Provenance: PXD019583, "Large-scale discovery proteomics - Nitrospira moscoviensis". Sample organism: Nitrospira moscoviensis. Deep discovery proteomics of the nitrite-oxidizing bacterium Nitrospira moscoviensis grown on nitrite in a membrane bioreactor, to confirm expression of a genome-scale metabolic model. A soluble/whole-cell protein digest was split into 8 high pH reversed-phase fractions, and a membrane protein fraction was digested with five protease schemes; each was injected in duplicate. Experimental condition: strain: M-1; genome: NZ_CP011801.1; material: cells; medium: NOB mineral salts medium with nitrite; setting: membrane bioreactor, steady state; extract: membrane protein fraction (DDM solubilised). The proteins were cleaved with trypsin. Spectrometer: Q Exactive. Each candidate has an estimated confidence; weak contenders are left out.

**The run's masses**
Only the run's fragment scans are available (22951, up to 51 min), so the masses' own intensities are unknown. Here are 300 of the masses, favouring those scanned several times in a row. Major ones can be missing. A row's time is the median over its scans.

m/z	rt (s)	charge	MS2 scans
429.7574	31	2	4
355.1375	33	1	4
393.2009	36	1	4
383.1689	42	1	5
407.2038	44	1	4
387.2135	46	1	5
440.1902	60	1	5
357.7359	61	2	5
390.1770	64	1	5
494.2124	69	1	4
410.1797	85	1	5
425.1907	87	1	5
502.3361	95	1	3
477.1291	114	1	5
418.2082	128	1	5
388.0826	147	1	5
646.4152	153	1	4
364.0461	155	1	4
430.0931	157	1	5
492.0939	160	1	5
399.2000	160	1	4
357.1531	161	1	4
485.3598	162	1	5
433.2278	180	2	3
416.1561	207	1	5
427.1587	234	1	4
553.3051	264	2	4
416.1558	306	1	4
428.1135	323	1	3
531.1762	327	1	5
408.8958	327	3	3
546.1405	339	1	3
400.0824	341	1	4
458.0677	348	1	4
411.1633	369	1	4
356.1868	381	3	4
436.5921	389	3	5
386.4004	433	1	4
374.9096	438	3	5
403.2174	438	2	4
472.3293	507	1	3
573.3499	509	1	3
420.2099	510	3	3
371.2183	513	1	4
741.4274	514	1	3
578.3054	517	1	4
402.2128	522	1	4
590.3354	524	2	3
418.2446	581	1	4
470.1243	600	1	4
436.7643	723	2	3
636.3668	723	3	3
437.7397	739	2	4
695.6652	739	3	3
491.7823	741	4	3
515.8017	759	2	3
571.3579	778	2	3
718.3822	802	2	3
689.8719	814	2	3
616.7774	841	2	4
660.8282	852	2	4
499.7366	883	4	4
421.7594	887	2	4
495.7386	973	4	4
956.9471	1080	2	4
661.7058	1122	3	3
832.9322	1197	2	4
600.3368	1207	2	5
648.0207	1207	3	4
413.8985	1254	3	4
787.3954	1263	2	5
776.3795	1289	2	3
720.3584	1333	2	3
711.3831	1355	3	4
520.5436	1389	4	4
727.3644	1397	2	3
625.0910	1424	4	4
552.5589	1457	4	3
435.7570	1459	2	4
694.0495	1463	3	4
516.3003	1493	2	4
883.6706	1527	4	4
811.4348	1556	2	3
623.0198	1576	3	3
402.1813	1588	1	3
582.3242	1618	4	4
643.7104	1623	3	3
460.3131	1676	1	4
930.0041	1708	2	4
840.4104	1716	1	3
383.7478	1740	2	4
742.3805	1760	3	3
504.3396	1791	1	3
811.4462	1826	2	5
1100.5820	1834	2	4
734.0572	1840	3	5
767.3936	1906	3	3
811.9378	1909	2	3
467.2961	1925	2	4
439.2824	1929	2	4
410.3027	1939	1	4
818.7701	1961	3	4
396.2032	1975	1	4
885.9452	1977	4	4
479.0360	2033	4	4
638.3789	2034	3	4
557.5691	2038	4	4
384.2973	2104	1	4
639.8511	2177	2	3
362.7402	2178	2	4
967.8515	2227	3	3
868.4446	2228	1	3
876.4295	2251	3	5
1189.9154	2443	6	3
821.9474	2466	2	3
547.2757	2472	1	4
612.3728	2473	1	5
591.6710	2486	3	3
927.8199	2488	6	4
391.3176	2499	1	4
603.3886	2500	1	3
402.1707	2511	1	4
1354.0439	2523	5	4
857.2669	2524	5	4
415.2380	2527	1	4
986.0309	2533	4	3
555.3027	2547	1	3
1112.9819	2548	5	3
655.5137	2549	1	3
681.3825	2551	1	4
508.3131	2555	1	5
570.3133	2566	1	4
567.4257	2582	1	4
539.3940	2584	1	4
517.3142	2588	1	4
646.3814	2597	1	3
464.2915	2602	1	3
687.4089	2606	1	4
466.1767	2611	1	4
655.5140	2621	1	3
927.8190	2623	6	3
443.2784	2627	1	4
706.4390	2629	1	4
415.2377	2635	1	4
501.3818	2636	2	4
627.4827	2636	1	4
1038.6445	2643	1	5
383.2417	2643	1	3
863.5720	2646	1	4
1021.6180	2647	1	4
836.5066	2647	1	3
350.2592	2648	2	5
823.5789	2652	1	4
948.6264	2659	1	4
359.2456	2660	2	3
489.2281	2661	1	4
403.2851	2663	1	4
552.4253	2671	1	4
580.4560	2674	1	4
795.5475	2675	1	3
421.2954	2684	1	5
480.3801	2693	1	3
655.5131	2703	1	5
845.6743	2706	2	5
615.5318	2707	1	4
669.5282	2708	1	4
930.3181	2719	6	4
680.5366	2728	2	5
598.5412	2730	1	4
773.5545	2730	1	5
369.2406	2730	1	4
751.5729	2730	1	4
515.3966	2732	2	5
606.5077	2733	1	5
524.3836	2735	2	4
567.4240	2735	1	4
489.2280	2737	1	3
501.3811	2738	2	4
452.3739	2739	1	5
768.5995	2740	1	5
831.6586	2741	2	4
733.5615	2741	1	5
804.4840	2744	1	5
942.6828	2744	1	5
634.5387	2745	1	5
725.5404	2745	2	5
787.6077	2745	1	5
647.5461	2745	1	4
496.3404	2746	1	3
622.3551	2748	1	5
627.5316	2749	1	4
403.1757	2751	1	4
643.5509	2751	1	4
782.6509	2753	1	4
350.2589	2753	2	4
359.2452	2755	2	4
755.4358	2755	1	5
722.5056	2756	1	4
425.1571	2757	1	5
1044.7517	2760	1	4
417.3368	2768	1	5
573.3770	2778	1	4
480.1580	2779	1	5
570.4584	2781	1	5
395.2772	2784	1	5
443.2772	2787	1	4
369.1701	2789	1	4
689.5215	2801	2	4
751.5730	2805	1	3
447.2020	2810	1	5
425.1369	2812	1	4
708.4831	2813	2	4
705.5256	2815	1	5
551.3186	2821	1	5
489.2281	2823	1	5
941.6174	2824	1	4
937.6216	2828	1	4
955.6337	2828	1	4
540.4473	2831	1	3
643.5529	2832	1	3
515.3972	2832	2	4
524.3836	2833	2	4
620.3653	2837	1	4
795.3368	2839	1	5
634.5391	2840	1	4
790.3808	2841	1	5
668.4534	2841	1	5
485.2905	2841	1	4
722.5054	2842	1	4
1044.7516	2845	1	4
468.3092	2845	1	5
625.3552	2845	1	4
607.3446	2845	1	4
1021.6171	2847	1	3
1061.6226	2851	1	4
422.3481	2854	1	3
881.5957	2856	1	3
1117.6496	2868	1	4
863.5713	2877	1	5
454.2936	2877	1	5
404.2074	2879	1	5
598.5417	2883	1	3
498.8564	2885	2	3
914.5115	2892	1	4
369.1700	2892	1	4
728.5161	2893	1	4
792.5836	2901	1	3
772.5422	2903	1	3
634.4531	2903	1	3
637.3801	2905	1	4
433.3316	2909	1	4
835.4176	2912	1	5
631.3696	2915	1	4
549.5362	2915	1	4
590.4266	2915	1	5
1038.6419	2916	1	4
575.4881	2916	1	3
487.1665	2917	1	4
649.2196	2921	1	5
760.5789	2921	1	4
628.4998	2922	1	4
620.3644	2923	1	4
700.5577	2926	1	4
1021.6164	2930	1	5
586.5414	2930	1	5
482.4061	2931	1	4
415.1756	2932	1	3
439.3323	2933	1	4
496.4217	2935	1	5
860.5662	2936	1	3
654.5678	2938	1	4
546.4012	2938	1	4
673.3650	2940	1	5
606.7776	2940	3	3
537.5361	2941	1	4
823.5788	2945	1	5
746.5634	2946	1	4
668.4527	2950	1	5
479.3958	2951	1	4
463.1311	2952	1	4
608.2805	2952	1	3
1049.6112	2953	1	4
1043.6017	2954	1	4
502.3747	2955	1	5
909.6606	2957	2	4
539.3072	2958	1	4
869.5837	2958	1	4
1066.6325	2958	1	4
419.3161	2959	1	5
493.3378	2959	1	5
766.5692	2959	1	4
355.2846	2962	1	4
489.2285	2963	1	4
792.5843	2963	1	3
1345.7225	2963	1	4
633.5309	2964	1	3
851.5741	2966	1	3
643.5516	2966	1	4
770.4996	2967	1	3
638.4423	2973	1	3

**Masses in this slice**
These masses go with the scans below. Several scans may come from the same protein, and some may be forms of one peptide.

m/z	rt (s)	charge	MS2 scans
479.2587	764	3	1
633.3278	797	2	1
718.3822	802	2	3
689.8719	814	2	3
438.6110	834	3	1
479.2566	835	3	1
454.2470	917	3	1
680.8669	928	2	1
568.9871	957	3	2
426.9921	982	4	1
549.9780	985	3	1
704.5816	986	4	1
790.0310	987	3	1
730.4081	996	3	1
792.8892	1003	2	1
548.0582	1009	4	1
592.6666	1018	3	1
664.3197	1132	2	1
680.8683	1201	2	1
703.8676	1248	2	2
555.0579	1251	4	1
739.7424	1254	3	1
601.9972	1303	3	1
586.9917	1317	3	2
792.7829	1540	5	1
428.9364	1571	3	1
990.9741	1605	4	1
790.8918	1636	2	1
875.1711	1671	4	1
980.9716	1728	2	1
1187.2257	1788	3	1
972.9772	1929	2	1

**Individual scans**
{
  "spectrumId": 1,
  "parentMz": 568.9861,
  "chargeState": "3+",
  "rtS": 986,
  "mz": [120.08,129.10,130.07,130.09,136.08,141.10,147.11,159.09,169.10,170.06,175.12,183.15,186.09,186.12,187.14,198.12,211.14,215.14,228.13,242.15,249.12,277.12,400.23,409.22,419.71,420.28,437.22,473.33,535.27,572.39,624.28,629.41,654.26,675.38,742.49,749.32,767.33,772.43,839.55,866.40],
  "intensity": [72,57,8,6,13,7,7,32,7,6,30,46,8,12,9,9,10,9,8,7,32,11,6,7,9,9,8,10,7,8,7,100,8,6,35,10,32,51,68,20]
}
Plausible peptides:
#1 IEGHTDNVPIGVK[+57.0215]LR 0.75
Explained peaks: y1 at 175.12 | internal PI-CO at 183.15 | internal PI at 211.14 | a2 at 215.14 | a4 at 409.22 | y7++ at 420.28 | b4 at 437.22 | y4 at 572.39 | y5 at 629.41 | y6 at 742.49 | b7-H2O at 749.32 | b7 at 767.33 | y7 at 839.55 | b8 at 866.40

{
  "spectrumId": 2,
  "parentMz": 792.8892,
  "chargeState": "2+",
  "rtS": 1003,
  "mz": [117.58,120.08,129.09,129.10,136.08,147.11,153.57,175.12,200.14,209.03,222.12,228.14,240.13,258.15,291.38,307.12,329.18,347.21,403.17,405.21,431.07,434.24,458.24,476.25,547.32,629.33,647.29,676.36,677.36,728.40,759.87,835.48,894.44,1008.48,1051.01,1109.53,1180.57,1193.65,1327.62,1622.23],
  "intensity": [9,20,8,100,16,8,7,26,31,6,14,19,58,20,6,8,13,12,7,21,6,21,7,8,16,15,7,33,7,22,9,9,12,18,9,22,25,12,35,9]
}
Plausible peptides:
#1 EKFATNW[+31.9898]ELSTAR 0.90
Explained peaks: imm(F) at 120.08 | y1 at 175.12 | b2-H2O at 240.13 | b2 at 258.15 | y3 at 347.21 | b3 at 405.21 | y4 at 434.24 | b4-H2O at 458.24 | b4 at 476.25 | y5 at 547.32 | y6 at 676.36 | y7 at 894.44 | y8 at 1008.48 | y9 at 1109.53 | y10 at 1180.57 | y11 at 1327.62

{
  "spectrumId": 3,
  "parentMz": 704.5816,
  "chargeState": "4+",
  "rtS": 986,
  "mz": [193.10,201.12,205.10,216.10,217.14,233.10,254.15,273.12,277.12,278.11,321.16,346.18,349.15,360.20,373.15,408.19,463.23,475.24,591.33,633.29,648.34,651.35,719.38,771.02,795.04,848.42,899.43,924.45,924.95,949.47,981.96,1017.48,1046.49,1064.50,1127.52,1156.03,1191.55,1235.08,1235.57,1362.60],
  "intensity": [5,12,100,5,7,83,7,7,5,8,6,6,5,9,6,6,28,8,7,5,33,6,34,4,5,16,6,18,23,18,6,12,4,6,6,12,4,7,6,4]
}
Plausible peptides:
#1 TMISAGGYADTRPVESNDTEAGKSSNR picked at isotope +1 0.99
Explained peaks: internal IS at 201.12 | a2 at 205.10 | internal SAG at 216.10 | b2 at 233.10 | internal SAGG at 273.12 | internal GGY at 278.11 | b3 at 346.18 | internal AGGY at 349.15 | y7++ at 360.20 | y4 at 463.23 | y9++ at 475.24 | y5 at 591.33 | y12++ at 633.29 | y6 at 648.34 | y7 at 719.38 | y22+++ at 771.02 | y8 at 848.42 | y17++ at 924.45 | y17++ M+1 at 924.95 | y9 at 949.47 | y18++ at 981.96 | y19++ at 1017.48 | y10-H2O at 1046.49 | y10 at 1064.50 | y21++ at 1127.52 | y22++ at 1156.03 | y23++ at 1191.55 | y24++ at 1235.08

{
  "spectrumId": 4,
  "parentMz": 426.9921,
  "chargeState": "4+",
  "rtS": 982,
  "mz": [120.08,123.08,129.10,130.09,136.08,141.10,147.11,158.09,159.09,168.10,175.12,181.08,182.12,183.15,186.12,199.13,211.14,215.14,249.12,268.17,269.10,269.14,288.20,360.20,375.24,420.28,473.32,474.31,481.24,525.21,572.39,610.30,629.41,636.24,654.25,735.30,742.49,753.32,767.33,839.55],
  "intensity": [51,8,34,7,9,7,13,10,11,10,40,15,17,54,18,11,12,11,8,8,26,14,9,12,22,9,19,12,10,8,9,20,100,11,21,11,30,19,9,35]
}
Plausible peptides:
#1 IEGHTDNVPIGVK[+57.0215]LR 0.90
Explained peaks: y1-NH3 at 158.09 | y1 at 175.12 | a2 at 215.14 | internal PIG at 268.17 | y2 at 288.20 | y7++ at 420.28 | y3 at 473.32 | y4 at 572.39 | y5 at 629.41 | y6 at 742.49 | b7 at 767.33 | y7 at 839.55

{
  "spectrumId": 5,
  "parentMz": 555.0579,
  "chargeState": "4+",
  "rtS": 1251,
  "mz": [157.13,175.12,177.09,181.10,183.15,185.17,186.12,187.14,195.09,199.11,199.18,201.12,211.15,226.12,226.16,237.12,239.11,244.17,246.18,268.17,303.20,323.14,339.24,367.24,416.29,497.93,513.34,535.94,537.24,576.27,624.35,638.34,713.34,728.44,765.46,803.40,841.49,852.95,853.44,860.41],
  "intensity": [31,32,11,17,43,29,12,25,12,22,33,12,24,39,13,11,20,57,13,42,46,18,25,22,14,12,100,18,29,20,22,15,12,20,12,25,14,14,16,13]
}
Plausible peptides:
#1 [+27.9949]-VADKQIRIEGHTDNVPIGVK 0.30
Explained peaks: b2-H2O at 181.10 | b2 at 199.11 | y2 at 246.18 | internal PIG at 268.17 | y3 at 303.20 | internal VPIG at 367.24 | y4 at 416.29 | b13+++ at 497.93 | y5 at 513.34 | b14+++ at 535.94 | b11++ at 638.34 | b14++ at 803.40 | y8 at 841.49 | b15++ at 852.95 | b15++ M+1 at 853.44

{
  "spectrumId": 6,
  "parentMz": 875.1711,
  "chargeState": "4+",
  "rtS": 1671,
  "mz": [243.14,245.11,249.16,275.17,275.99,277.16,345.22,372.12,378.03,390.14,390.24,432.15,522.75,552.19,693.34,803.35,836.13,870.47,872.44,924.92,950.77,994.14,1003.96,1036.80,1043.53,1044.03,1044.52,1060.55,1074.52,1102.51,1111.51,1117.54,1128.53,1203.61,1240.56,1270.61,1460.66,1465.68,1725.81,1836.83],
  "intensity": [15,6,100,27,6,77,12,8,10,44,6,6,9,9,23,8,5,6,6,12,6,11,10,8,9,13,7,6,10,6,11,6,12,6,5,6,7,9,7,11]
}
Plausible peptides:
#1 YLIEEGGIDRTMISAGGYADTRPVESND[-18.0106]TEAGK 0.20
#2 YLIEEGGIDRTMISAGGYADTRPVESNDT[-18.0106]EAGK 0.10
Explained peaks, taking the likeliest candidate: internal IE at 243.14 | a2 at 249.16 | y3 at 275.17 | b2 at 277.16 | b3 at 390.24 | y13++ at 693.34 | y8 at 803.35 | y18++ at 924.92 | y28+++ at 950.77 | y20++ at 1003.96 | y30+++ at 1036.80 | y31+++ at 1074.52 | y11 at 1128.53

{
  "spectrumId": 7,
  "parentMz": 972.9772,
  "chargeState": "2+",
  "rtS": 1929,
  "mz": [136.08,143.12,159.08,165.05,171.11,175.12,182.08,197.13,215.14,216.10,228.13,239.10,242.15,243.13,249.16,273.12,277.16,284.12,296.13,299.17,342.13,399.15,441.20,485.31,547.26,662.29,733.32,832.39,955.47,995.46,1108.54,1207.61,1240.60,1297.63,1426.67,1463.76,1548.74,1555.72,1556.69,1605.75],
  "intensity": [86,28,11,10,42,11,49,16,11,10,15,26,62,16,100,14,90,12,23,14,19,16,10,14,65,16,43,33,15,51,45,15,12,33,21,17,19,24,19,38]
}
Plausible peptides:
#1 YLIEEGGIDRTMISAGGY 0.99
Explained peaks: imm(Y) at 136.08 | internal GI-CO at 143.12 | internal SA at 159.08 | internal GI at 171.11 | y1 at 182.08 | internal IE-CO at 215.14 | internal SAG at 216.10 | internal GGI at 228.13 | y2 at 239.10 | internal IE at 243.13 | a2 at 249.16 | internal SAGG at 273.12 | b2 at 277.16 | y3 at 296.13 | y9 at 955.47 | y12 at 1240.60 | y13 at 1297.63 | y14 at 1426.67 | y15 at 1555.72

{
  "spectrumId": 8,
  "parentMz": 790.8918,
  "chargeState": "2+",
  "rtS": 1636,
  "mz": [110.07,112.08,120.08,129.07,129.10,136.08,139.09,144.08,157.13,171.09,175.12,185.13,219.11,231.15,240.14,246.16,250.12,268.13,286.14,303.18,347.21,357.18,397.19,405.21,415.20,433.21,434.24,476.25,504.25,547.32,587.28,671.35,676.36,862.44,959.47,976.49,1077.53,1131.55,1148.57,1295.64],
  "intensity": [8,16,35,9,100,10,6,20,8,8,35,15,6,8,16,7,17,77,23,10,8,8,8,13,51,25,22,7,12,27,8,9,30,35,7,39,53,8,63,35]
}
Relative to scan 2, the neutral mass is about 3.99 Da lighter. The peaks in common include that scan's y1, y3, y4, y5 and y6.
Plausible peptides:
#1 [+27.9949]-EKFATNWELSTAR 0.80
#2 EK[+27.9949]FATNWELSTAR 0.10
Explained peaks, taking the likeliest candidate: imm(F) at 120.08 | y1 at 175.12 | internal FA at 219.11 | y2 at 246.16 | b2-H2O at 268.13 | b2 at 286.14 | y3 at 347.21 | a3 at 405.21 | b3-H2O at 415.20 | b3 at 433.21 | y4 at 434.24 | a4 at 476.25 | b4 at 504.25 | y5 at 547.32 | b5-H2O at 587.28 | y6 at 676.36 | y7 at 862.44 | y8-NH3 at 959.47 | y8 at 976.49 | y9 at 1077.53 | y10-NH3 at 1131.55 | y10 at 1148.57 | y11 at 1295.64

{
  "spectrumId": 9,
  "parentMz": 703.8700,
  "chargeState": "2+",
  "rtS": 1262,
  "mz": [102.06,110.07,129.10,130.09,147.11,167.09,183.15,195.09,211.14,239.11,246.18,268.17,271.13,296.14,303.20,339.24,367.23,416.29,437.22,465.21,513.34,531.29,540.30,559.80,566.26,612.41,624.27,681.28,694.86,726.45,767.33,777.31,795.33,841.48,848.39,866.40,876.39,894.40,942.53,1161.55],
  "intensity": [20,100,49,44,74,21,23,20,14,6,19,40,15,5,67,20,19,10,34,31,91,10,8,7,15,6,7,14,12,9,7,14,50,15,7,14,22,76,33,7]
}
Plausible peptides:
#1 [+27.9949]-IEGHTDNVPIGVK 0.90
Explained peaks: imm(E) at 102.06 | imm(H) at 110.07 | y1-H2O at 129.10 | y1-NH3 at 130.09 | y1 at 147.11 | internal GH-CO at 167.09 | internal PI-CO at 183.15 | internal GH at 195.09 | internal PI at 211.14 | internal HT at 239.11 | y2 at 246.18 | internal PIG at 268.17 | b2 at 271.13 | internal GHT at 296.14 | y3 at 303.20 | internal VPIG at 367.23 | y4 at 416.29 | a4 at 437.22 | b4 at 465.21 | y5 at 513.34 | y10-H2O++ at 531.29 | y10++ at 540.30 | y11-H2O++ at 559.80 | b5 at 566.26 | y6 at 612.41 | b6 at 681.28 | parent-H2O++ at 694.86 | y7 at 726.45 | a7 at 767.33 | b7-H2O at 777.31 | b7 at 795.33 | y8 at 841.48 | a8 at 866.40 | b8-H2O at 876.39 | b8 at 894.40 | y9 at 942.53 | b11 at 1161.55

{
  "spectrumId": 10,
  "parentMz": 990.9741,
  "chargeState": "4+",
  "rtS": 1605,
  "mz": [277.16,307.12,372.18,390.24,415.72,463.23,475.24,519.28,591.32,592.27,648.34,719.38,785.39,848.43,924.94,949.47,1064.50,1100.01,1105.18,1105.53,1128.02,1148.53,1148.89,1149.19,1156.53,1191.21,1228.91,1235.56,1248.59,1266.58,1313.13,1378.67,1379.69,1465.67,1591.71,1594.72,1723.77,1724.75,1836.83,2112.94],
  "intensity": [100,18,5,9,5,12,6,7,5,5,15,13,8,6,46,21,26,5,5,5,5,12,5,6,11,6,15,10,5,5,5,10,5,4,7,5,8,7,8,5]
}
Plausible peptides:
#1 YLIEEGGIDRTMISAGGYADTRPVESN[+0.9840]DTEAGKSSNR 0.95
Explained peaks: b2 at 277.16 | internal IEE at 372.18 | b3 at 390.24 | y8-H2O++ at 415.72 | y4 at 463.23 | y9++ at 475.24 | b4 at 519.28 | y5 at 591.32 | y6 at 648.34 | y7 at 719.38 | y8 at 848.43 | y17++ at 924.94 | y9 at 949.47 | y10 at 1064.50 | b31+++ at 1105.18 | y21++ at 1128.02 | y22++ at 1156.53 | y34+++ at 1191.21 | y35+++ at 1228.91 | y24++ at 1235.56 | b12 at 1378.67 | y15 at 1591.71

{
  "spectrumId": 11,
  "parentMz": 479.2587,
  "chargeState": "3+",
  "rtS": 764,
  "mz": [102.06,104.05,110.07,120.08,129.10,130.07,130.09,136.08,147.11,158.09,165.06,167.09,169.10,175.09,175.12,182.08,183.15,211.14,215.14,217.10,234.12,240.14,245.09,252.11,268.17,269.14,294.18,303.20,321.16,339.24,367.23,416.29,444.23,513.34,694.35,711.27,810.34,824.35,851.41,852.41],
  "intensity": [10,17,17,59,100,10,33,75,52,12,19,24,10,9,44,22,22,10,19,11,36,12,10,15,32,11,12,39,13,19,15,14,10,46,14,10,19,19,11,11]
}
Plausible peptides:
#1 [+57.0215]-IEGHTDNVPIGVK 0.25
#2 IEGH[+57.0215]TDNVPIGVK 0.10
Explained peaks, taking the likeliest candidate: imm(E) at 102.06 | imm(H) at 110.07 | y1-H2O at 129.10 | y1-NH3 at 130.09 | y1 at 147.11 | internal PIG at 268.17 | y3 at 303.20 | internal VPIG at 367.23 | y4 at 416.29 | y5 at 513.34 | b7 at 824.35

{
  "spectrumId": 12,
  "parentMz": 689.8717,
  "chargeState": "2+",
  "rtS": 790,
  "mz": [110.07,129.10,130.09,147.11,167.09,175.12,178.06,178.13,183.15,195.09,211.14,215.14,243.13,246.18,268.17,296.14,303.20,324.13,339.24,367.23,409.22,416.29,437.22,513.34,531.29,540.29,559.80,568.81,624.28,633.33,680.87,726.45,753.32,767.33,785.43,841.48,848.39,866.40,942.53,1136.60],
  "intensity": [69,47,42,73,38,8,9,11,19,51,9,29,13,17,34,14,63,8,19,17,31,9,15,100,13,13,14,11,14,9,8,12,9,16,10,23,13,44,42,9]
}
Compared with scan 9, the neutral mass is about 28.00 Da lighter. The peaks in common include that scan's y2, y3, y4, y5, y7, y8, y9 and y10++. Moved by the same mass: scan 9's b2 to 243.13, b4 to 437.22, b7 to 767.33, b8 to 866.40.
Plausible peptides:
#1 IEGHTDNVPIGVK 0.99
Explained peaks: imm(H) at 110.07 | y1-H2O at 129.10 | y1-NH3 at 130.09 | y1 at 147.11 | internal GH-CO at 167.09 | internal PI-CO at 183.15 | internal GH at 195.09 | internal PI at 211.14 | a2 at 215.14 | b2 at 243.13 | y2 at 246.18 | internal PIG at 268.17 | internal GHT at 296.14 | y3 at 303.20 | internal EGH at 324.13 | internal VPIG at 367.23 | a4 at 409.22 | y4 at 416.29 | b4 at 437.22 | y5 at 513.34 | y10-H2O++ at 531.29 | y10++ at 540.29 | y11-H2O++ at 559.80 | y11++ at 568.81 | y12++ at 633.33 | parent-H2O++ at 680.87 | y7 at 726.45 | b7 at 767.33 | y8 at 841.48 | b8-H2O at 848.39 | b8 at 866.40 | y9 at 942.53 | y11 at 1136.60

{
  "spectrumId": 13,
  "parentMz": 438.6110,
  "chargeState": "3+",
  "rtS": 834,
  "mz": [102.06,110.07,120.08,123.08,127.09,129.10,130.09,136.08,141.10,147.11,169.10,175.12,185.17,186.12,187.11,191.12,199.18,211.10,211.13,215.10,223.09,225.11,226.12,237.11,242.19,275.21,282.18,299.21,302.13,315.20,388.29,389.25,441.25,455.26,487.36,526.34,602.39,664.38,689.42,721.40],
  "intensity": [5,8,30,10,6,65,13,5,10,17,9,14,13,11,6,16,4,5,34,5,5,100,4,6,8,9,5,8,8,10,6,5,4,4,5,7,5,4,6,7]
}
Plausible peptides:
#1 [+57.0215]-VLKQVSDVLKK 0.50
#2 VLK[+57.0215]QVSDVLKK 0.20
Explained peaks, taking the likeliest candidate: a1 at 129.10 | y1-NH3 at 130.09 | y1 at 147.11 | a2 at 242.19 | y2 at 275.21 | internal VSD at 302.13 | y3 at 388.29 | b8-NH3++ at 455.26 | y4 at 487.36 | b4 at 526.34 | y5 at 602.39 | y6 at 689.42

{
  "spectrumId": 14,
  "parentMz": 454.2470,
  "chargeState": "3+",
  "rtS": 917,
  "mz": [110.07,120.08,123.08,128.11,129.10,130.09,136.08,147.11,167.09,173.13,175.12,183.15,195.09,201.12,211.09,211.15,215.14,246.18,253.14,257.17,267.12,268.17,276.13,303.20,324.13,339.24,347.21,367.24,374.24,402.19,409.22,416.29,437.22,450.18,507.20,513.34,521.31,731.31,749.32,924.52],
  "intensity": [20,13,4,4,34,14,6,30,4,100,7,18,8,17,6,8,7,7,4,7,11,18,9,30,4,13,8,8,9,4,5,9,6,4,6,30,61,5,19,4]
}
Relative to scan 12, the neutral mass is about 18.01 Da lighter. Recurring here: that scan's b4, y1, y2, y3, y4 and y5. Shifted by that mass: scan 12's b7 to 749.32, y9 to 924.52.
Plausible peptides:
#1 IEGHTD[-18.0106]NVPIGVK 0.60
#2 IEGHT[-18.0106]DNVPIGVK 0.25
Explained peaks, taking the likeliest candidate: imm(H) at 110.07 | y1-H2O at 129.10 | y1-NH3 at 130.09 | y1 at 147.11 | a2 at 215.14 | y2 at 246.18 | y5++ at 257.17 | internal PIG at 268.17 | y3 at 303.20 | internal EGH at 324.13 | internal VPIG at 367.24 | a4 at 409.22 | y4 at 416.29 | b4 at 437.22 | internal HTD[-18.0106]N at 450.18 | y5 at 513.34 | b7-H2O at 731.31 | b7 at 749.32 | y9 at 924.52

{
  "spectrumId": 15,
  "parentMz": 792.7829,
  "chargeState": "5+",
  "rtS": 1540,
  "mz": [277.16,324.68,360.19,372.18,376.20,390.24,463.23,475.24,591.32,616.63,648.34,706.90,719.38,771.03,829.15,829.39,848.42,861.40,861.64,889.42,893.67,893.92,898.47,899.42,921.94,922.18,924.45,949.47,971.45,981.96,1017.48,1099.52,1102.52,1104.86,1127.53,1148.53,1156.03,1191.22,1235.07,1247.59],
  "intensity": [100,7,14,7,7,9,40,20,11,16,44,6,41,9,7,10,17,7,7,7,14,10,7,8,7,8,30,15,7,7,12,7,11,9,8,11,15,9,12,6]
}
Relative to scan 10, this peptide measures about 0.99 Da lighter. Shared peaks include that scan's b3, y4, y5, y6, y7, y8, y9 and y9++. Shifted by that mass, divided by the ion's charge: that scan's b31+++ to 1104.86, y17++ to 924.45, y21++ to 1127.53, y22++ to 1156.03, y24++ to 1235.07.
Plausible peptides:
#1 YLIEEGGIDRTMISAGGYADTRPVESNDTEAGKSSNR 0.90
Explained peaks: b2 at 277.16 | y6++ at 324.68 | y7++ at 360.19 | internal IEE at 372.18 | y3 at 376.20 | b3 at 390.24 | y4 at 463.23 | y9++ at 475.24 | y5 at 591.32 | y17+++ at 616.63 | y6 at 648.34 | y7 at 719.38 | y22+++ at 771.03 | y8 at 848.42 | y25+++ at 861.40 | y17++ at 924.45 | y9 at 949.47 | y18++ at 981.96 | y19++ at 1017.48 | b31+++ at 1104.86 | y21++ at 1127.53 | y22++ at 1156.03 | y24++ at 1235.07

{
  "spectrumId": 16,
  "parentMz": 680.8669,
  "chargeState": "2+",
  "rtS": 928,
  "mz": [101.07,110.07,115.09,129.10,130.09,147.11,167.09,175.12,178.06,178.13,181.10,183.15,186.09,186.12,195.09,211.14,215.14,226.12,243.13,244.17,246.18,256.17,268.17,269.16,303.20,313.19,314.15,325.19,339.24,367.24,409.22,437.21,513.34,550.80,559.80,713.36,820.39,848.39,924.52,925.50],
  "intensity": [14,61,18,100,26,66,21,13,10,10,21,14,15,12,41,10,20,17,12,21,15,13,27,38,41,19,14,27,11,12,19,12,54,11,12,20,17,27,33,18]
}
Against scan 12, the neutral mass is about 18.01 Da lighter. Shared peaks include scan 12's b2, b4, y1, y2, y3 and y5. Shifted by that mass, divided by the ion's charge: scan 12's b8 to 848.39, y9 to 924.52, y11++ to 559.80.
Plausible peptides:
#1 IEGHTD[-18.0106]NVPIGVK 0.60
#2 IEGHT[-18.0106]DNVPIGVK 0.25
Explained peaks, taking the likeliest candidate: imm(H) at 110.07 | y1-H2O at 129.10 | y1-NH3 at 130.09 | y1 at 147.11 | internal GH-CO at 167.09 | internal PI-CO at 183.15 | internal GH at 195.09 | internal PI at 211.14 | a2 at 215.14 | b2 at 243.13 | y2 at 246.18 | internal PIG at 268.17 | y3 at 303.20 | internal VPIG at 367.24 | a4 at 409.22 | b4 at 437.21 | y5 at 513.34 | y11-H2O++ at 550.80 | y11++ at 559.80 | b8 at 848.39 | y9 at 924.52

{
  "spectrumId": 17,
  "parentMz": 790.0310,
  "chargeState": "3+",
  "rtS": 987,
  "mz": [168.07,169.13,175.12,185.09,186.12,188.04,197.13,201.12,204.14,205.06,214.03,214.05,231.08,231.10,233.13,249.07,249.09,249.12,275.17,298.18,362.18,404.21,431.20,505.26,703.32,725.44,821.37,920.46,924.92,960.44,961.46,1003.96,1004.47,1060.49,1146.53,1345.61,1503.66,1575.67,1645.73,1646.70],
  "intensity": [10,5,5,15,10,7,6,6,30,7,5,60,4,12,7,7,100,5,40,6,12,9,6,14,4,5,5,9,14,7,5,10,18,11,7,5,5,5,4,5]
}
Plausible peptides:
#1 TM[+15.9949]ISAGGYAD[-18.0106]TRPVESNDTEAGK 0.25
#2 TM[+15.9949]ISAGGYADT[-18.0106]RPVESNDTEAGK 0.10
Explained peaks, taking the likeliest candidate: internal PV-CO at 169.13 | b2-CH4SO at 185.09 | y2-H2O at 186.12 | internal PV at 197.13 | internal IS at 201.12 | y2 at 204.14 | b2-H2O at 231.08 | internal TE at 231.10 | b2 at 249.09 | y3 at 275.17 | b3-CH4SO at 298.18 | b3 at 362.18 | y4 at 404.21 | b4-H2O at 431.20 | y5 at 505.26 | y8 at 821.37 | y18++ at 924.92 | y19++ at 960.44 | y20++ at 1003.96 | y20++ M+1 at 1004.47 | y21++ at 1060.49 | y11 at 1146.53

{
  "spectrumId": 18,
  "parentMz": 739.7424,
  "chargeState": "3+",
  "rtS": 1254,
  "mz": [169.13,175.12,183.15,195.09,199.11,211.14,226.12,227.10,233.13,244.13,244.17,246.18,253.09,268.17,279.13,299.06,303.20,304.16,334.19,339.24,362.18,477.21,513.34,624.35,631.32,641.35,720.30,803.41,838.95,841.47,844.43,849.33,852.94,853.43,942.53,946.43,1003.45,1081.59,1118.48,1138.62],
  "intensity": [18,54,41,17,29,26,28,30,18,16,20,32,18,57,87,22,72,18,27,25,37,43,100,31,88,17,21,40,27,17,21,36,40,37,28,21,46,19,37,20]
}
Plausible peptides:
#1 [+27.9949]-VADKQIRIEGHTDNVPIGVK 0.35
Explained peaks: b2 at 199.11 | y2 at 246.18 | internal PIG at 268.17 | y3 at 303.20 | y5 at 513.34 | b14++ at 803.41 | y8 at 841.47 | b15-NH3++ at 844.43 | b15++ at 852.94 | y9 at 942.53 | b9 at 1081.59 | b10 at 1138.62

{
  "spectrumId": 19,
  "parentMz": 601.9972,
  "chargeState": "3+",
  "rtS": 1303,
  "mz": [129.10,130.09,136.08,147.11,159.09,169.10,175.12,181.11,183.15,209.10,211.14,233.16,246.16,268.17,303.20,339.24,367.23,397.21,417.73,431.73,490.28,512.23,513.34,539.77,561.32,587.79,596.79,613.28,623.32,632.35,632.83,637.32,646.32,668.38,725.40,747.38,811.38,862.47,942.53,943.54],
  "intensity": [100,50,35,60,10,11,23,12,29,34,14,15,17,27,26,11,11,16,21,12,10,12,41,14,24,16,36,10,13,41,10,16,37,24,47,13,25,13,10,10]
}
Against scan 9, this peptide measures about 397.24 Da heavier. Recurring here: scan 9's y1, y3, y5 and y9. Shifted by that mass: that scan's b2 to 668.38 (b5 here).
Plausible peptides:
#1 [+27.9949]-QIRIEGHTDNVPIGVK 0.85
Explained peaks: y1-H2O at 129.10 | y1-NH3 at 130.09 | y1 at 147.11 | internal PI-CO at 183.15 | internal PI at 211.14 | internal PIG at 268.17 | y3 at 303.20 | internal VPIG at 367.23 | b7++ at 431.73 | y5 at 513.34 | b9++ at 539.77 | b10-H2O++ at 587.79 | b10++ at 596.79 | b11-H2O++ at 637.32 | b11++ at 646.32 | b5 at 668.38 | b6 at 725.40 | y9 at 942.53

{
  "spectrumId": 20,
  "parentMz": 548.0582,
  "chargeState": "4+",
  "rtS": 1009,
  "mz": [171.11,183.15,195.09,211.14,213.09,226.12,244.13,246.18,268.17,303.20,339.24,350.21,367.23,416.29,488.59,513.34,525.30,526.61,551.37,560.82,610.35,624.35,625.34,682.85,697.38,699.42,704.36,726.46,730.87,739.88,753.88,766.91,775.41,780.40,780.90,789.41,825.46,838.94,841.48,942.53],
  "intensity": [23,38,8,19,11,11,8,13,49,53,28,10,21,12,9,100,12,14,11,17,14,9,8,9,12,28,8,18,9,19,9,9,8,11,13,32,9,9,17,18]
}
Against scan 12, this peptide measures about 810.47 Da heavier. Shared peaks include that scan's y2, y3, y4, y5, y7, y8 and y9.
Plausible peptides:
#1 VADKQIRIEGHTDNVPIGVK 0.99
Explained peaks: b2 at 171.11 | internal PI-CO at 183.15 | internal GH at 195.09 | internal PI at 211.14 | internal DK at 244.13 | y2 at 246.18 | internal PIG at 268.17 | y3 at 303.20 | internal VPIG at 367.23 | y4 at 416.29 | b13+++ at 488.59 | y5 at 513.34 | b14+++ at 526.61 | b11++ at 624.35 | y19+++ at 697.38 | y7 at 726.46 | b14-H2O++ at 780.40 | b14-H2O++ M+1 at 780.90 | b14++ at 789.41 | b15++ at 838.94 | y8 at 841.48 | y9 at 942.53

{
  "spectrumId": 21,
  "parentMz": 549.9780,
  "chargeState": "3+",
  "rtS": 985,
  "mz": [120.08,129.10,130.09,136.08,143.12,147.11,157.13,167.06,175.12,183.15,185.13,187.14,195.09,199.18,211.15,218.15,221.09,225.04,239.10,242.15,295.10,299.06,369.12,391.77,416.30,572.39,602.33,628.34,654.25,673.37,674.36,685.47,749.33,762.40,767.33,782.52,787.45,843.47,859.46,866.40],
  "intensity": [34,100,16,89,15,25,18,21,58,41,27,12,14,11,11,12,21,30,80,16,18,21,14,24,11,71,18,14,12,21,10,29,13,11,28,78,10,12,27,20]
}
Against scan 4, the neutral mass is about 57.03 Da lighter. The peaks in common include that scan's b7 and y1. Moved by the same mass, divided by the ion's charge: scan 4's y3 to 416.30, y5 to 572.39, y6 to 685.47, y7 to 782.52, y7++ to 391.77.
Plausible peptides:
#1 IEGHTDNVPIGVKLR 0.90
Explained peaks: y1 at 175.12 | y7++ at 391.77 | y3 at 416.30 | y5 at 572.39 | y6 at 685.47 | b7 at 767.33 | y7 at 782.52 | b8 at 866.40

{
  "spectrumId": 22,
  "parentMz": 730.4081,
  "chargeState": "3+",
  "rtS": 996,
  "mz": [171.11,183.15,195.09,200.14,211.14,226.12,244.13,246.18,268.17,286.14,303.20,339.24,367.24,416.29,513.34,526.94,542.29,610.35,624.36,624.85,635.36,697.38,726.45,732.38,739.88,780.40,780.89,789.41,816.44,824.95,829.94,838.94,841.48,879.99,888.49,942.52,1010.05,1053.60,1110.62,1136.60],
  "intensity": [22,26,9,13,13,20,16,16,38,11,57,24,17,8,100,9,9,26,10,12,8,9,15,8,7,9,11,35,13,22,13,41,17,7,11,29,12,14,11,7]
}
Same neutral mass as scan 20, at another charge and at about the same time. Recurring here: that scan's y2, y3, y4, y5, y7, y8, y9 and y19+++.
Plausible peptides:
#1 VADKQIRIEGHTDNVPIGVK 0.99
Explained peaks: b2 at 171.11 | internal PI-CO at 183.15 | internal GH at 195.09 | internal PI at 211.14 | internal DK at 244.13 | y2 at 246.18 | internal PIG at 268.17 | b3 at 286.14 | y3 at 303.20 | internal VPIG at 367.24 | y4 at 416.29 | y5 at 513.34 | b5 at 542.29 | y17+++ at 635.36 | y19+++ at 697.38 | y7 at 726.45 | b13++ at 732.38 | b14-H2O++ at 780.40 | b14-NH3++ at 780.89 | b14++ at 789.41 | b15-H2O++ at 829.94 | b15++ at 838.94 | y8 at 841.48 | y16-NH3++ at 879.99 | y16++ at 888.49 | y9 at 942.52 | y18++ at 1010.05 | b9 at 1053.60 | b10 at 1110.62 | y11 at 1136.60

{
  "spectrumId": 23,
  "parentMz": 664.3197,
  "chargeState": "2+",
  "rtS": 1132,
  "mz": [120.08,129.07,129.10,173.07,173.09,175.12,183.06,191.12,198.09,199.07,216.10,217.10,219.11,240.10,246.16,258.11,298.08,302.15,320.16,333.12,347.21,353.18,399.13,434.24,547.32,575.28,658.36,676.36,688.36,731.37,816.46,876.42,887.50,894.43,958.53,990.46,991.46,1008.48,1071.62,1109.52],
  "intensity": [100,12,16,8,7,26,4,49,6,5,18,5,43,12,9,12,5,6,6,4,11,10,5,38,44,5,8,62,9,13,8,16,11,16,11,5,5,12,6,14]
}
Compared with scan 2, the neutral mass is about 257.14 Da lighter. Shared peaks include scan 2's y1, y3, y4, y5, y6, y7, y8 and y9. Shifted by that mass: that scan's b4 to 219.11 (b2 here).
Plausible peptides:
#1 FATNW[+31.9898]ELSTAR 0.90
Explained peaks: imm(F) at 120.08 | internal AT at 173.09 | y1 at 175.12 | a2 at 191.12 | internal TN-H2O at 198.09 | internal TN at 216.10 | b2 at 219.11 | y2 at 246.16 | b3-H2O at 302.15 | b3 at 320.16 | internal NW[+31.9898] at 333.12 | y3 at 347.21 | y4 at 434.24 | y5 at 547.32 | y6-H2O at 658.36 | y6 at 676.36 | y7-H2O at 876.42 | y7 at 894.43 | y8-H2O at 990.46 | y8-NH3 at 991.46 | y8 at 1008.48 | y9 at 1109.52

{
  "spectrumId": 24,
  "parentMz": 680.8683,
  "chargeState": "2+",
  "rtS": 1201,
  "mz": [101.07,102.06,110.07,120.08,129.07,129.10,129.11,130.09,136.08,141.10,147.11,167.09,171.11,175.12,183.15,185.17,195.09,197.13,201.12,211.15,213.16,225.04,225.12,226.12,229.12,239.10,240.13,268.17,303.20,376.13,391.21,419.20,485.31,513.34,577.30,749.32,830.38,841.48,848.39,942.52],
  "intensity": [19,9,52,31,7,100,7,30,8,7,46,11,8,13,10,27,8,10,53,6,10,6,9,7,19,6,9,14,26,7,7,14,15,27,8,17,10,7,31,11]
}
Against scan 12, the neutral mass is about 18.01 Da lighter. Recurring here: scan 12's y1, y3, y5, y8 and y9. Moved by the same mass: that scan's b2 to 225.12, b4 to 419.20, b7 to 749.32, b8 to 848.39.
Plausible peptides:
#1 IE[-18.0106]GHTDNVPIGVK 0.85
Explained peaks: imm(H) at 110.07 | y1-H2O at 129.10 | y1-NH3 at 130.09 | y1 at 147.11 | internal GH-CO at 167.09 | internal IG at 171.11 | internal PI-CO at 183.15 | internal GH at 195.09 | a2 at 197.13 | internal PI at 211.15 | b2 at 225.12 | internal PIG at 268.17 | y3 at 303.20 | a4 at 391.21 | b4 at 419.20 | y5 at 513.34 | b7 at 749.32 | b8-H2O at 830.38 | y8 at 841.48 | b8 at 848.39 | y9 at 942.52

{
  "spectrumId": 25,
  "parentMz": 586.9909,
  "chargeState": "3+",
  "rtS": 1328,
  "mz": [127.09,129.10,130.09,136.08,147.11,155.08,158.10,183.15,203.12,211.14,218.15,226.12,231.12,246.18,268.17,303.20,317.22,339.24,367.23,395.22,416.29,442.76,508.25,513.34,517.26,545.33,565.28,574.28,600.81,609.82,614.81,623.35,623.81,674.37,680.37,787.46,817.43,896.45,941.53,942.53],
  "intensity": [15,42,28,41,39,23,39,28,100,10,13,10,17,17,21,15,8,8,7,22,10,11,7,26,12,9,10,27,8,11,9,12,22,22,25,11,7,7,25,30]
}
Compared with scan 19, this peptide measures about 45.02 Da lighter. Recurring here: scan 19's y1, y3, y5 and y9. Moved by the same mass, divided by the ion's charge: scan 19's b5 to 623.35, b6 to 680.37, b9++ to 517.26, b10++ to 574.28, b11++ to 623.81.
Plausible peptides:
#1 [-17.0265]-QIRIEGHTDNVPIGVK 0.99
Explained peaks: y1-H2O at 129.10 | y1-NH3 at 130.09 | y1 at 147.11 | y2 at 246.18 | internal PIG at 268.17 | y3 at 303.20 | internal VPIG at 367.23 | y4 at 416.29 | b9-H2O++ at 508.25 | y5 at 513.34 | b9++ at 517.26 | b10-H2O++ at 565.28 | b10++ at 574.28 | b11-H2O++ at 614.81 | b5 at 623.35 | b11++ at 623.81 | b6 at 680.37 | b7 at 817.43 | y9 at 942.53

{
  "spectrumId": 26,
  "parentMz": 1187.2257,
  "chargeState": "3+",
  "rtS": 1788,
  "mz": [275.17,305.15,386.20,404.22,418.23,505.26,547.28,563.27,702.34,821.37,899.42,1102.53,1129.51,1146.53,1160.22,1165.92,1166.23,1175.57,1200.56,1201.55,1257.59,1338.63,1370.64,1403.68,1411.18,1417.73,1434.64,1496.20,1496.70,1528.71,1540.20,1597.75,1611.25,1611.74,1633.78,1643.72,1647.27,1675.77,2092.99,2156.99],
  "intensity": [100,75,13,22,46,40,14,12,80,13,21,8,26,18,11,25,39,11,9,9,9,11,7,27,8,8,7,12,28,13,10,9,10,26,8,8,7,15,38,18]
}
Plausible peptides:
#1 [+27.9949]-YLIEEGGIDRTM[+15.9949]ISAGGYADTRPVESNDTEAGK 0.40
Explained peaks: y3 at 275.17 | b2 at 305.15 | y4-H2O at 386.20 | y4 at 404.22 | b3 at 418.23 | y5 at 505.26 | b4 at 547.28 | y13++ at 702.34 | y8 at 821.37 | b21++ at 1129.51 | y11 at 1146.53 | y13 at 1403.68 | b20-CH4SO at 2092.99 | b20 at 2156.99

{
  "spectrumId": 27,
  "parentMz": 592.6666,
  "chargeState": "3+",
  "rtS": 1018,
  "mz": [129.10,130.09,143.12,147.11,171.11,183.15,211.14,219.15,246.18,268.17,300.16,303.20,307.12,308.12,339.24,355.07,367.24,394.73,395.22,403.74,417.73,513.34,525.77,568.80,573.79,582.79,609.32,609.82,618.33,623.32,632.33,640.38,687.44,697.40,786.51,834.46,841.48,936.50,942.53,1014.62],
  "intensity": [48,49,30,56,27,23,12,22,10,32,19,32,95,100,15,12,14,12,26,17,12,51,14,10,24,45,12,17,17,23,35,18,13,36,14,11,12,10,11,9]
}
Compared with scan 25, this peptide measures about 17.03 Da heavier. Recurring here: scan 25's y1, y2, y3, y5 and y9. Moved by the same mass, divided by the ion's charge: scan 25's b5 to 640.38, b6 to 697.40, b7 to 834.46, b9++ to 525.77, b10++ to 582.79.
Plausible peptides:
#1 QIRIEGHTDNVPIGVK 0.99
Explained peaks: y1-H2O at 129.10 | y1-NH3 at 130.09 | y1 at 147.11 | internal PI-CO at 183.15 | internal PI at 211.14 | y2 at 246.18 | internal PIG at 268.17 | y3 at 303.20 | internal VPIG at 367.24 | b7++ at 417.73 | y5 at 513.34 | b9++ at 525.77 | b10-H2O++ at 573.79 | b10++ at 582.79 | b11-H2O++ at 623.32 | b11++ at 632.33 | b5 at 640.38 | b6 at 697.40 | b7 at 834.46 | y8 at 841.48 | y9 at 942.53
Another precursor seems to contribute: AVEVVVAELKK/2 at m/z 592.87, with b2 at 171.11 | b3 at 300.16 | y6 at 687.44 | y7 at 786.51 | y9 at 1014.62

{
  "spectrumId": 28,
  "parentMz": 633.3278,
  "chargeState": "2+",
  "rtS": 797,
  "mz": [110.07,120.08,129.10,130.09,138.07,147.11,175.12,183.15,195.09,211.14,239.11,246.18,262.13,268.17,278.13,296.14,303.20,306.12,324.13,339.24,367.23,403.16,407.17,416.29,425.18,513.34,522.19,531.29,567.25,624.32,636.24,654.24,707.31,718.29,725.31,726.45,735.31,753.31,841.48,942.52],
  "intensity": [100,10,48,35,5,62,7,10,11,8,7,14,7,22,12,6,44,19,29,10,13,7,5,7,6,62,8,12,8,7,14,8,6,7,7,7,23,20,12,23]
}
Against scan 12, this peptide measures about 113.09 Da lighter. The peaks in common include that scan's y1, y2, y3, y4, y5, y7, y8 and y9. Shifted by that mass: scan 12's b4 to 324.13 (b3 here), b7 to 654.24 (b6 here), b8 to 753.31 (b7 here).
Plausible peptides:
#1 EGHTDNVPIGVK 0.99
Explained peaks: imm(H) at 110.07 | y1-H2O at 129.10 | y1-NH3 at 130.09 | y1 at 147.11 | internal PI-CO at 183.15 | internal GH at 195.09 | internal PI at 211.14 | internal HT at 239.11 | y2 at 246.18 | internal PIG at 268.17 | a3 at 296.14 | y3 at 303.20 | b3-H2O at 306.12 | b3 at 324.13 | internal VPIG at 367.23 | b4-H2O at 407.17 | y4 at 416.29 | b4 at 425.18 | y5 at 513.34 | b5-H2O at 522.19 | y10-H2O++ at 531.29 | parent-H2O++ at 624.32 | b6-H2O at 636.24 | b6 at 654.24 | y7 at 726.45 | b7-H2O at 735.31 | b7 at 753.31 | y8 at 841.48 | y9 at 942.52

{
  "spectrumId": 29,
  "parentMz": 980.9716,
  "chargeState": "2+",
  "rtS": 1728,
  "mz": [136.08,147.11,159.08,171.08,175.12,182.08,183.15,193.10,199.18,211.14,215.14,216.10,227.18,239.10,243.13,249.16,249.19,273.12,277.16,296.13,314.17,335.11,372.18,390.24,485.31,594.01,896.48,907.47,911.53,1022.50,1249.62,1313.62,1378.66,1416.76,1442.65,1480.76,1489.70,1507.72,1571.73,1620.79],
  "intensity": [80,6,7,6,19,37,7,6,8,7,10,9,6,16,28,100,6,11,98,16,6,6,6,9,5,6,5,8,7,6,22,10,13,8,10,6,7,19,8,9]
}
Relative to scan 7, this peptide measures about 15.99 Da heavier. The peaks in common include scan 7's b2, y1, y2 and y3. Moved by the same mass: that scan's y13 to 1313.62, y14 to 1442.65, y15 to 1571.73.
Plausible peptides:
#1 YLIEEGGIDRTM[+15.9949]ISAGGY 0.85
Explained peaks: imm(Y) at 136.08 | internal SA at 159.08 | y1 at 182.08 | internal LI-CO at 199.18 | internal IE-CO at 215.14 | internal SAG at 216.10 | internal LI at 227.18 | y2 at 239.10 | internal IE at 243.13 | a2 at 249.16 | internal SAGG at 273.12 | b2 at 277.16 | y3 at 296.13 | internal IEE at 372.18 | b3 at 390.24 | y9-CH4SO at 907.47 | y10-CH4SO at 1022.50 | y13-CH4SO at 1249.62 | y13 at 1313.62 | y14-CH4SO at 1378.66 | y14 at 1442.65 | y15-CH4SO at 1507.72 | y15 at 1571.73 | y16-CH4SO at 1620.79

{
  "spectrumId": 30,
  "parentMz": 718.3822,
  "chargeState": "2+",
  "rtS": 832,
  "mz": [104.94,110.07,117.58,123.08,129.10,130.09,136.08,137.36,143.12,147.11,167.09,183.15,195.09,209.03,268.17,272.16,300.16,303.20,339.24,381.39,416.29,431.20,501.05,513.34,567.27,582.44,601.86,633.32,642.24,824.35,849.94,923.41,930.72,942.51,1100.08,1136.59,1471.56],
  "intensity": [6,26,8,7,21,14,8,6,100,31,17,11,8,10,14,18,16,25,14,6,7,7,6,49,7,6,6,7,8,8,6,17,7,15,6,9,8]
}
Against scan 12, the neutral mass is about 57.02 Da heavier. Shared peaks include scan 12's y1, y3, y4, y5, y9, y11 and y12++. Shifted by that mass: scan 12's b2 to 300.16, b7 to 824.35, b8 to 923.41.
Plausible peptides:
#1 [+57.0215]-IEGHTDNVPIGVK 0.80
Explained peaks: imm(H) at 110.07 | y1-H2O at 129.10 | y1-NH3 at 130.09 | a1 at 143.12 | y1 at 147.11 | internal GH-CO at 167.09 | internal GH at 195.09 | internal PIG at 268.17 | a2 at 272.16 | b2 at 300.16 | y3 at 303.20 | y4 at 416.29 | y5 at 513.34 | y12++ at 633.32 | b7 at 824.35 | b8 at 923.41 | y9 at 942.51 | y11 at 1136.59

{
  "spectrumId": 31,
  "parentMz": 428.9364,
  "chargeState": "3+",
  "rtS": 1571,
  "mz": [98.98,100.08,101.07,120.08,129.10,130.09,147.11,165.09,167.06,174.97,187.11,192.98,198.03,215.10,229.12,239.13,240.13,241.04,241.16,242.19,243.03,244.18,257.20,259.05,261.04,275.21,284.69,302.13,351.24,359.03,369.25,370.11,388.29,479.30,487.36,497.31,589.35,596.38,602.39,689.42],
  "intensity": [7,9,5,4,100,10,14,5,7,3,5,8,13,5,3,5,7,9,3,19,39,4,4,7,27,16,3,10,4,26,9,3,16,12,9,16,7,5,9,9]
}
Plausible peptides:
#1 [+27.9949]-VLKQVSDVLKK 0.85
Explained peaks: a1 at 100.08 | imm(Q) at 101.07 | y1-H2O at 129.10 | y1-NH3 at 130.09 | y1 at 147.11 | b2 at 241.16 | y4++ at 244.18 | y2-H2O at 257.20 | y2 at 275.21 | internal VSD at 302.13 | b3-H2O at 351.24 | b3 at 369.25 | y3 at 388.29 | b4-H2O at 479.30 | y4 at 487.36 | b4 at 497.31 | b5 at 596.38 | y5 at 602.39 | y6 at 689.42

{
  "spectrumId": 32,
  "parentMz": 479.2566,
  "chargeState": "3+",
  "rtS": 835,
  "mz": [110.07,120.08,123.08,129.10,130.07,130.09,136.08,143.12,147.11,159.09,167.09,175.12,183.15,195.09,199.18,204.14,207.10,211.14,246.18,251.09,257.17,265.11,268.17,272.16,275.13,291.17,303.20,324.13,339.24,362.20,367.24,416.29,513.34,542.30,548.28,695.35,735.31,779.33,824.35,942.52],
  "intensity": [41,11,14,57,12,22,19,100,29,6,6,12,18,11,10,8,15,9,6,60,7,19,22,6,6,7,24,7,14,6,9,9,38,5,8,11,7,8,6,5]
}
Plausible peptides:
#1 [+57.0215]-IEGHTDNVPIGVK 0.50
#2 IEGH[+57.0215]TDNVPIGVK 0.20
Explained peaks, taking the likeliest candidate: imm(H) at 110.07 | y1-H2O at 129.10 | y1-NH3 at 130.09 | a1 at 143.12 | y1 at 147.11 | internal GH-CO at 167.09 | internal PI-CO at 183.15 | internal GH at 195.09 | internal PI at 211.14 | y2 at 246.18 | y5++ at 257.17 | internal PIG at 268.17 | a2 at 272.16 | y3 at 303.20 | internal EGH at 324.13 | internal VPIG at 367.24 | y4 at 416.29 | y5 at 513.34 | b7 at 824.35 | y9 at 942.52

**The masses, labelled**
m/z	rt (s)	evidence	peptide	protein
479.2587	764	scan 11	[+57.0215]-IEGHTDNVPIGVK (only a guess)	OmpA-like domain-containing protein (A0A0K2GD97), if the peptide is right
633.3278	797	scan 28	EGHTDNVPIGVK	OmpA-like domain-containing protein (A0A0K2GD97)
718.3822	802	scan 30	[+57.0215]-IEGHTDNVPIGVK (uncertain)	OmpA-like domain-containing protein (A0A0K2GD97), if the peptide is right
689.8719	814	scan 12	IEGHTDNVPIGVK	OmpA-like domain-containing protein (A0A0K2GD97)
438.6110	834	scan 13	[+57.0215]-VLKQVSDVLKK (uncertain)	OmpA-like domain-containing protein (A0A0K2GD97), if the peptide is right
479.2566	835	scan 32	[+57.0215]-IEGHTDNVPIGVK (only a guess)	OmpA-like domain-containing protein (A0A0K2GD97), if the peptide is right
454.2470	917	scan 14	IEGHTD[-18.0106]NVPIGVK (site uncertain)	OmpA-like domain-containing protein (A0A0K2GD97)
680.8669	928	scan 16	IEGHTD[-18.0106]NVPIGVK (site uncertain)	OmpA-like domain-containing protein (A0A0K2GD97)
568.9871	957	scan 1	IEGHTDNVPIGVK[+57.0215]LR (uncertain)	OmpA-like domain-containing protein (A0A0K2GD97), if the peptide is right
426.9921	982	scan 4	IEGHTDNVPIGVK[+57.0215]LR	OmpA-like domain-containing protein (A0A0K2GD97)
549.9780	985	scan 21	IEGHTDNVPIGVKLR	OmpA-like domain-containing protein (A0A0K2GD97)
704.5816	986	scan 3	TMISAGGYADTRPVESNDTEAGKSSNR picked at isotope +1	OmpA-like domain-containing protein (A0A0K2GD97)
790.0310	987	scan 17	TM[+15.9949]ISAGGYAD[-18.0106]TRPVESNDTEAGK (only a guess)	OmpA-like domain-containing protein (A0A0K2GD97), if the peptide is right
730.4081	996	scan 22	VADKQIRIEGHTDNVPIGVK	OmpA-like domain-containing protein (A0A0K2GD97)
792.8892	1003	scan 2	EKFATNW[+31.9898]ELSTAR	OmpA-like domain-containing protein (A0A0K2GD97)
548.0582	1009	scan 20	VADKQIRIEGHTDNVPIGVK	OmpA-like domain-containing protein (A0A0K2GD97)
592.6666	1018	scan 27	QIRIEGHTDNVPIGVK	OmpA-like domain-containing protein (A0A0K2GD97)
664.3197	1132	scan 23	FATNW[+31.9898]ELSTAR	OmpA-like domain-containing protein (A0A0K2GD97)
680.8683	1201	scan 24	IE[-18.0106]GHTDNVPIGVK	OmpA-like domain-containing protein (A0A0K2GD97)
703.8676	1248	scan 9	[+27.9949]-IEGHTDNVPIGVK	OmpA-like domain-containing protein (A0A0K2GD97)
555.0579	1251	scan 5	[+27.9949]-VADKQIRIEGHTDNVPIGVK (only a guess)	OmpA-like domain-containing protein (A0A0K2GD97), if the peptide is right
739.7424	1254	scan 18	[+27.9949]-VADKQIRIEGHTDNVPIGVK (only a guess)	OmpA-like domain-containing protein (A0A0K2GD97), if the peptide is right
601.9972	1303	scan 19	[+27.9949]-QIRIEGHTDNVPIGVK	OmpA-like domain-containing protein (A0A0K2GD97)
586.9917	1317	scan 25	[-17.0265]-QIRIEGHTDNVPIGVK	OmpA-like domain-containing protein (A0A0K2GD97)
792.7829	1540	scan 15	YLIEEGGIDRTMISAGGYADTRPVESNDTEAGKSSNR	OmpA-like domain-containing protein (A0A0K2GD97)
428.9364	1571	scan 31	[+27.9949]-VLKQVSDVLKK	OmpA-like domain-containing protein (A0A0K2GD97)
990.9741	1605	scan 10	YLIEEGGIDRTMISAGGYADTRPVESN[+0.9840]DTEAGKSSNR	OmpA-like domain-containing protein (A0A0K2GD97)
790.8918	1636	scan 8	[+27.9949]-EKFATNWELSTAR (site uncertain)	OmpA-like domain-containing protein (A0A0K2GD97)
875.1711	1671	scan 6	YLIEEGGIDRTMISAGGYADTRPVESND[-18.0106]TEAGK (only a guess)	OmpA-like domain-containing protein (A0A0K2GD97), if the peptide is right
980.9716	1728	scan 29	YLIEEGGIDRTM[+15.9949]ISAGGY	OmpA-like domain-containing protein (A0A0K2GD97)
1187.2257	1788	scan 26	[+27.9949]-YLIEEGGIDRTM[+15.9949]ISAGGYADTRPVESNDTEAGK (only a guess)	OmpA-like domain-containing protein (A0A0K2GD97), if the peptide is right
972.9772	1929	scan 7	YLIEEGGIDRTMISAGGY	OmpA-like domain-containing protein (A0A0K2GD97)

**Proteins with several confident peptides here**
- Scans 2, 3, 4, 7, 8, 9, 10, 12, 14, 15, 16, 19, 20, 21, 22, 23, 24, 25, 27, 28, 29 and 31: 11 peptides of OmpA-like domain-containing protein (NITMOv2_2507, A0A0K2GD97). These scans cover residues 406-451 and 458-494 of its 513 residues. Scans 1, 5, 6, 11, 13, 17, 18, 26, 30 and 32 may belong here too.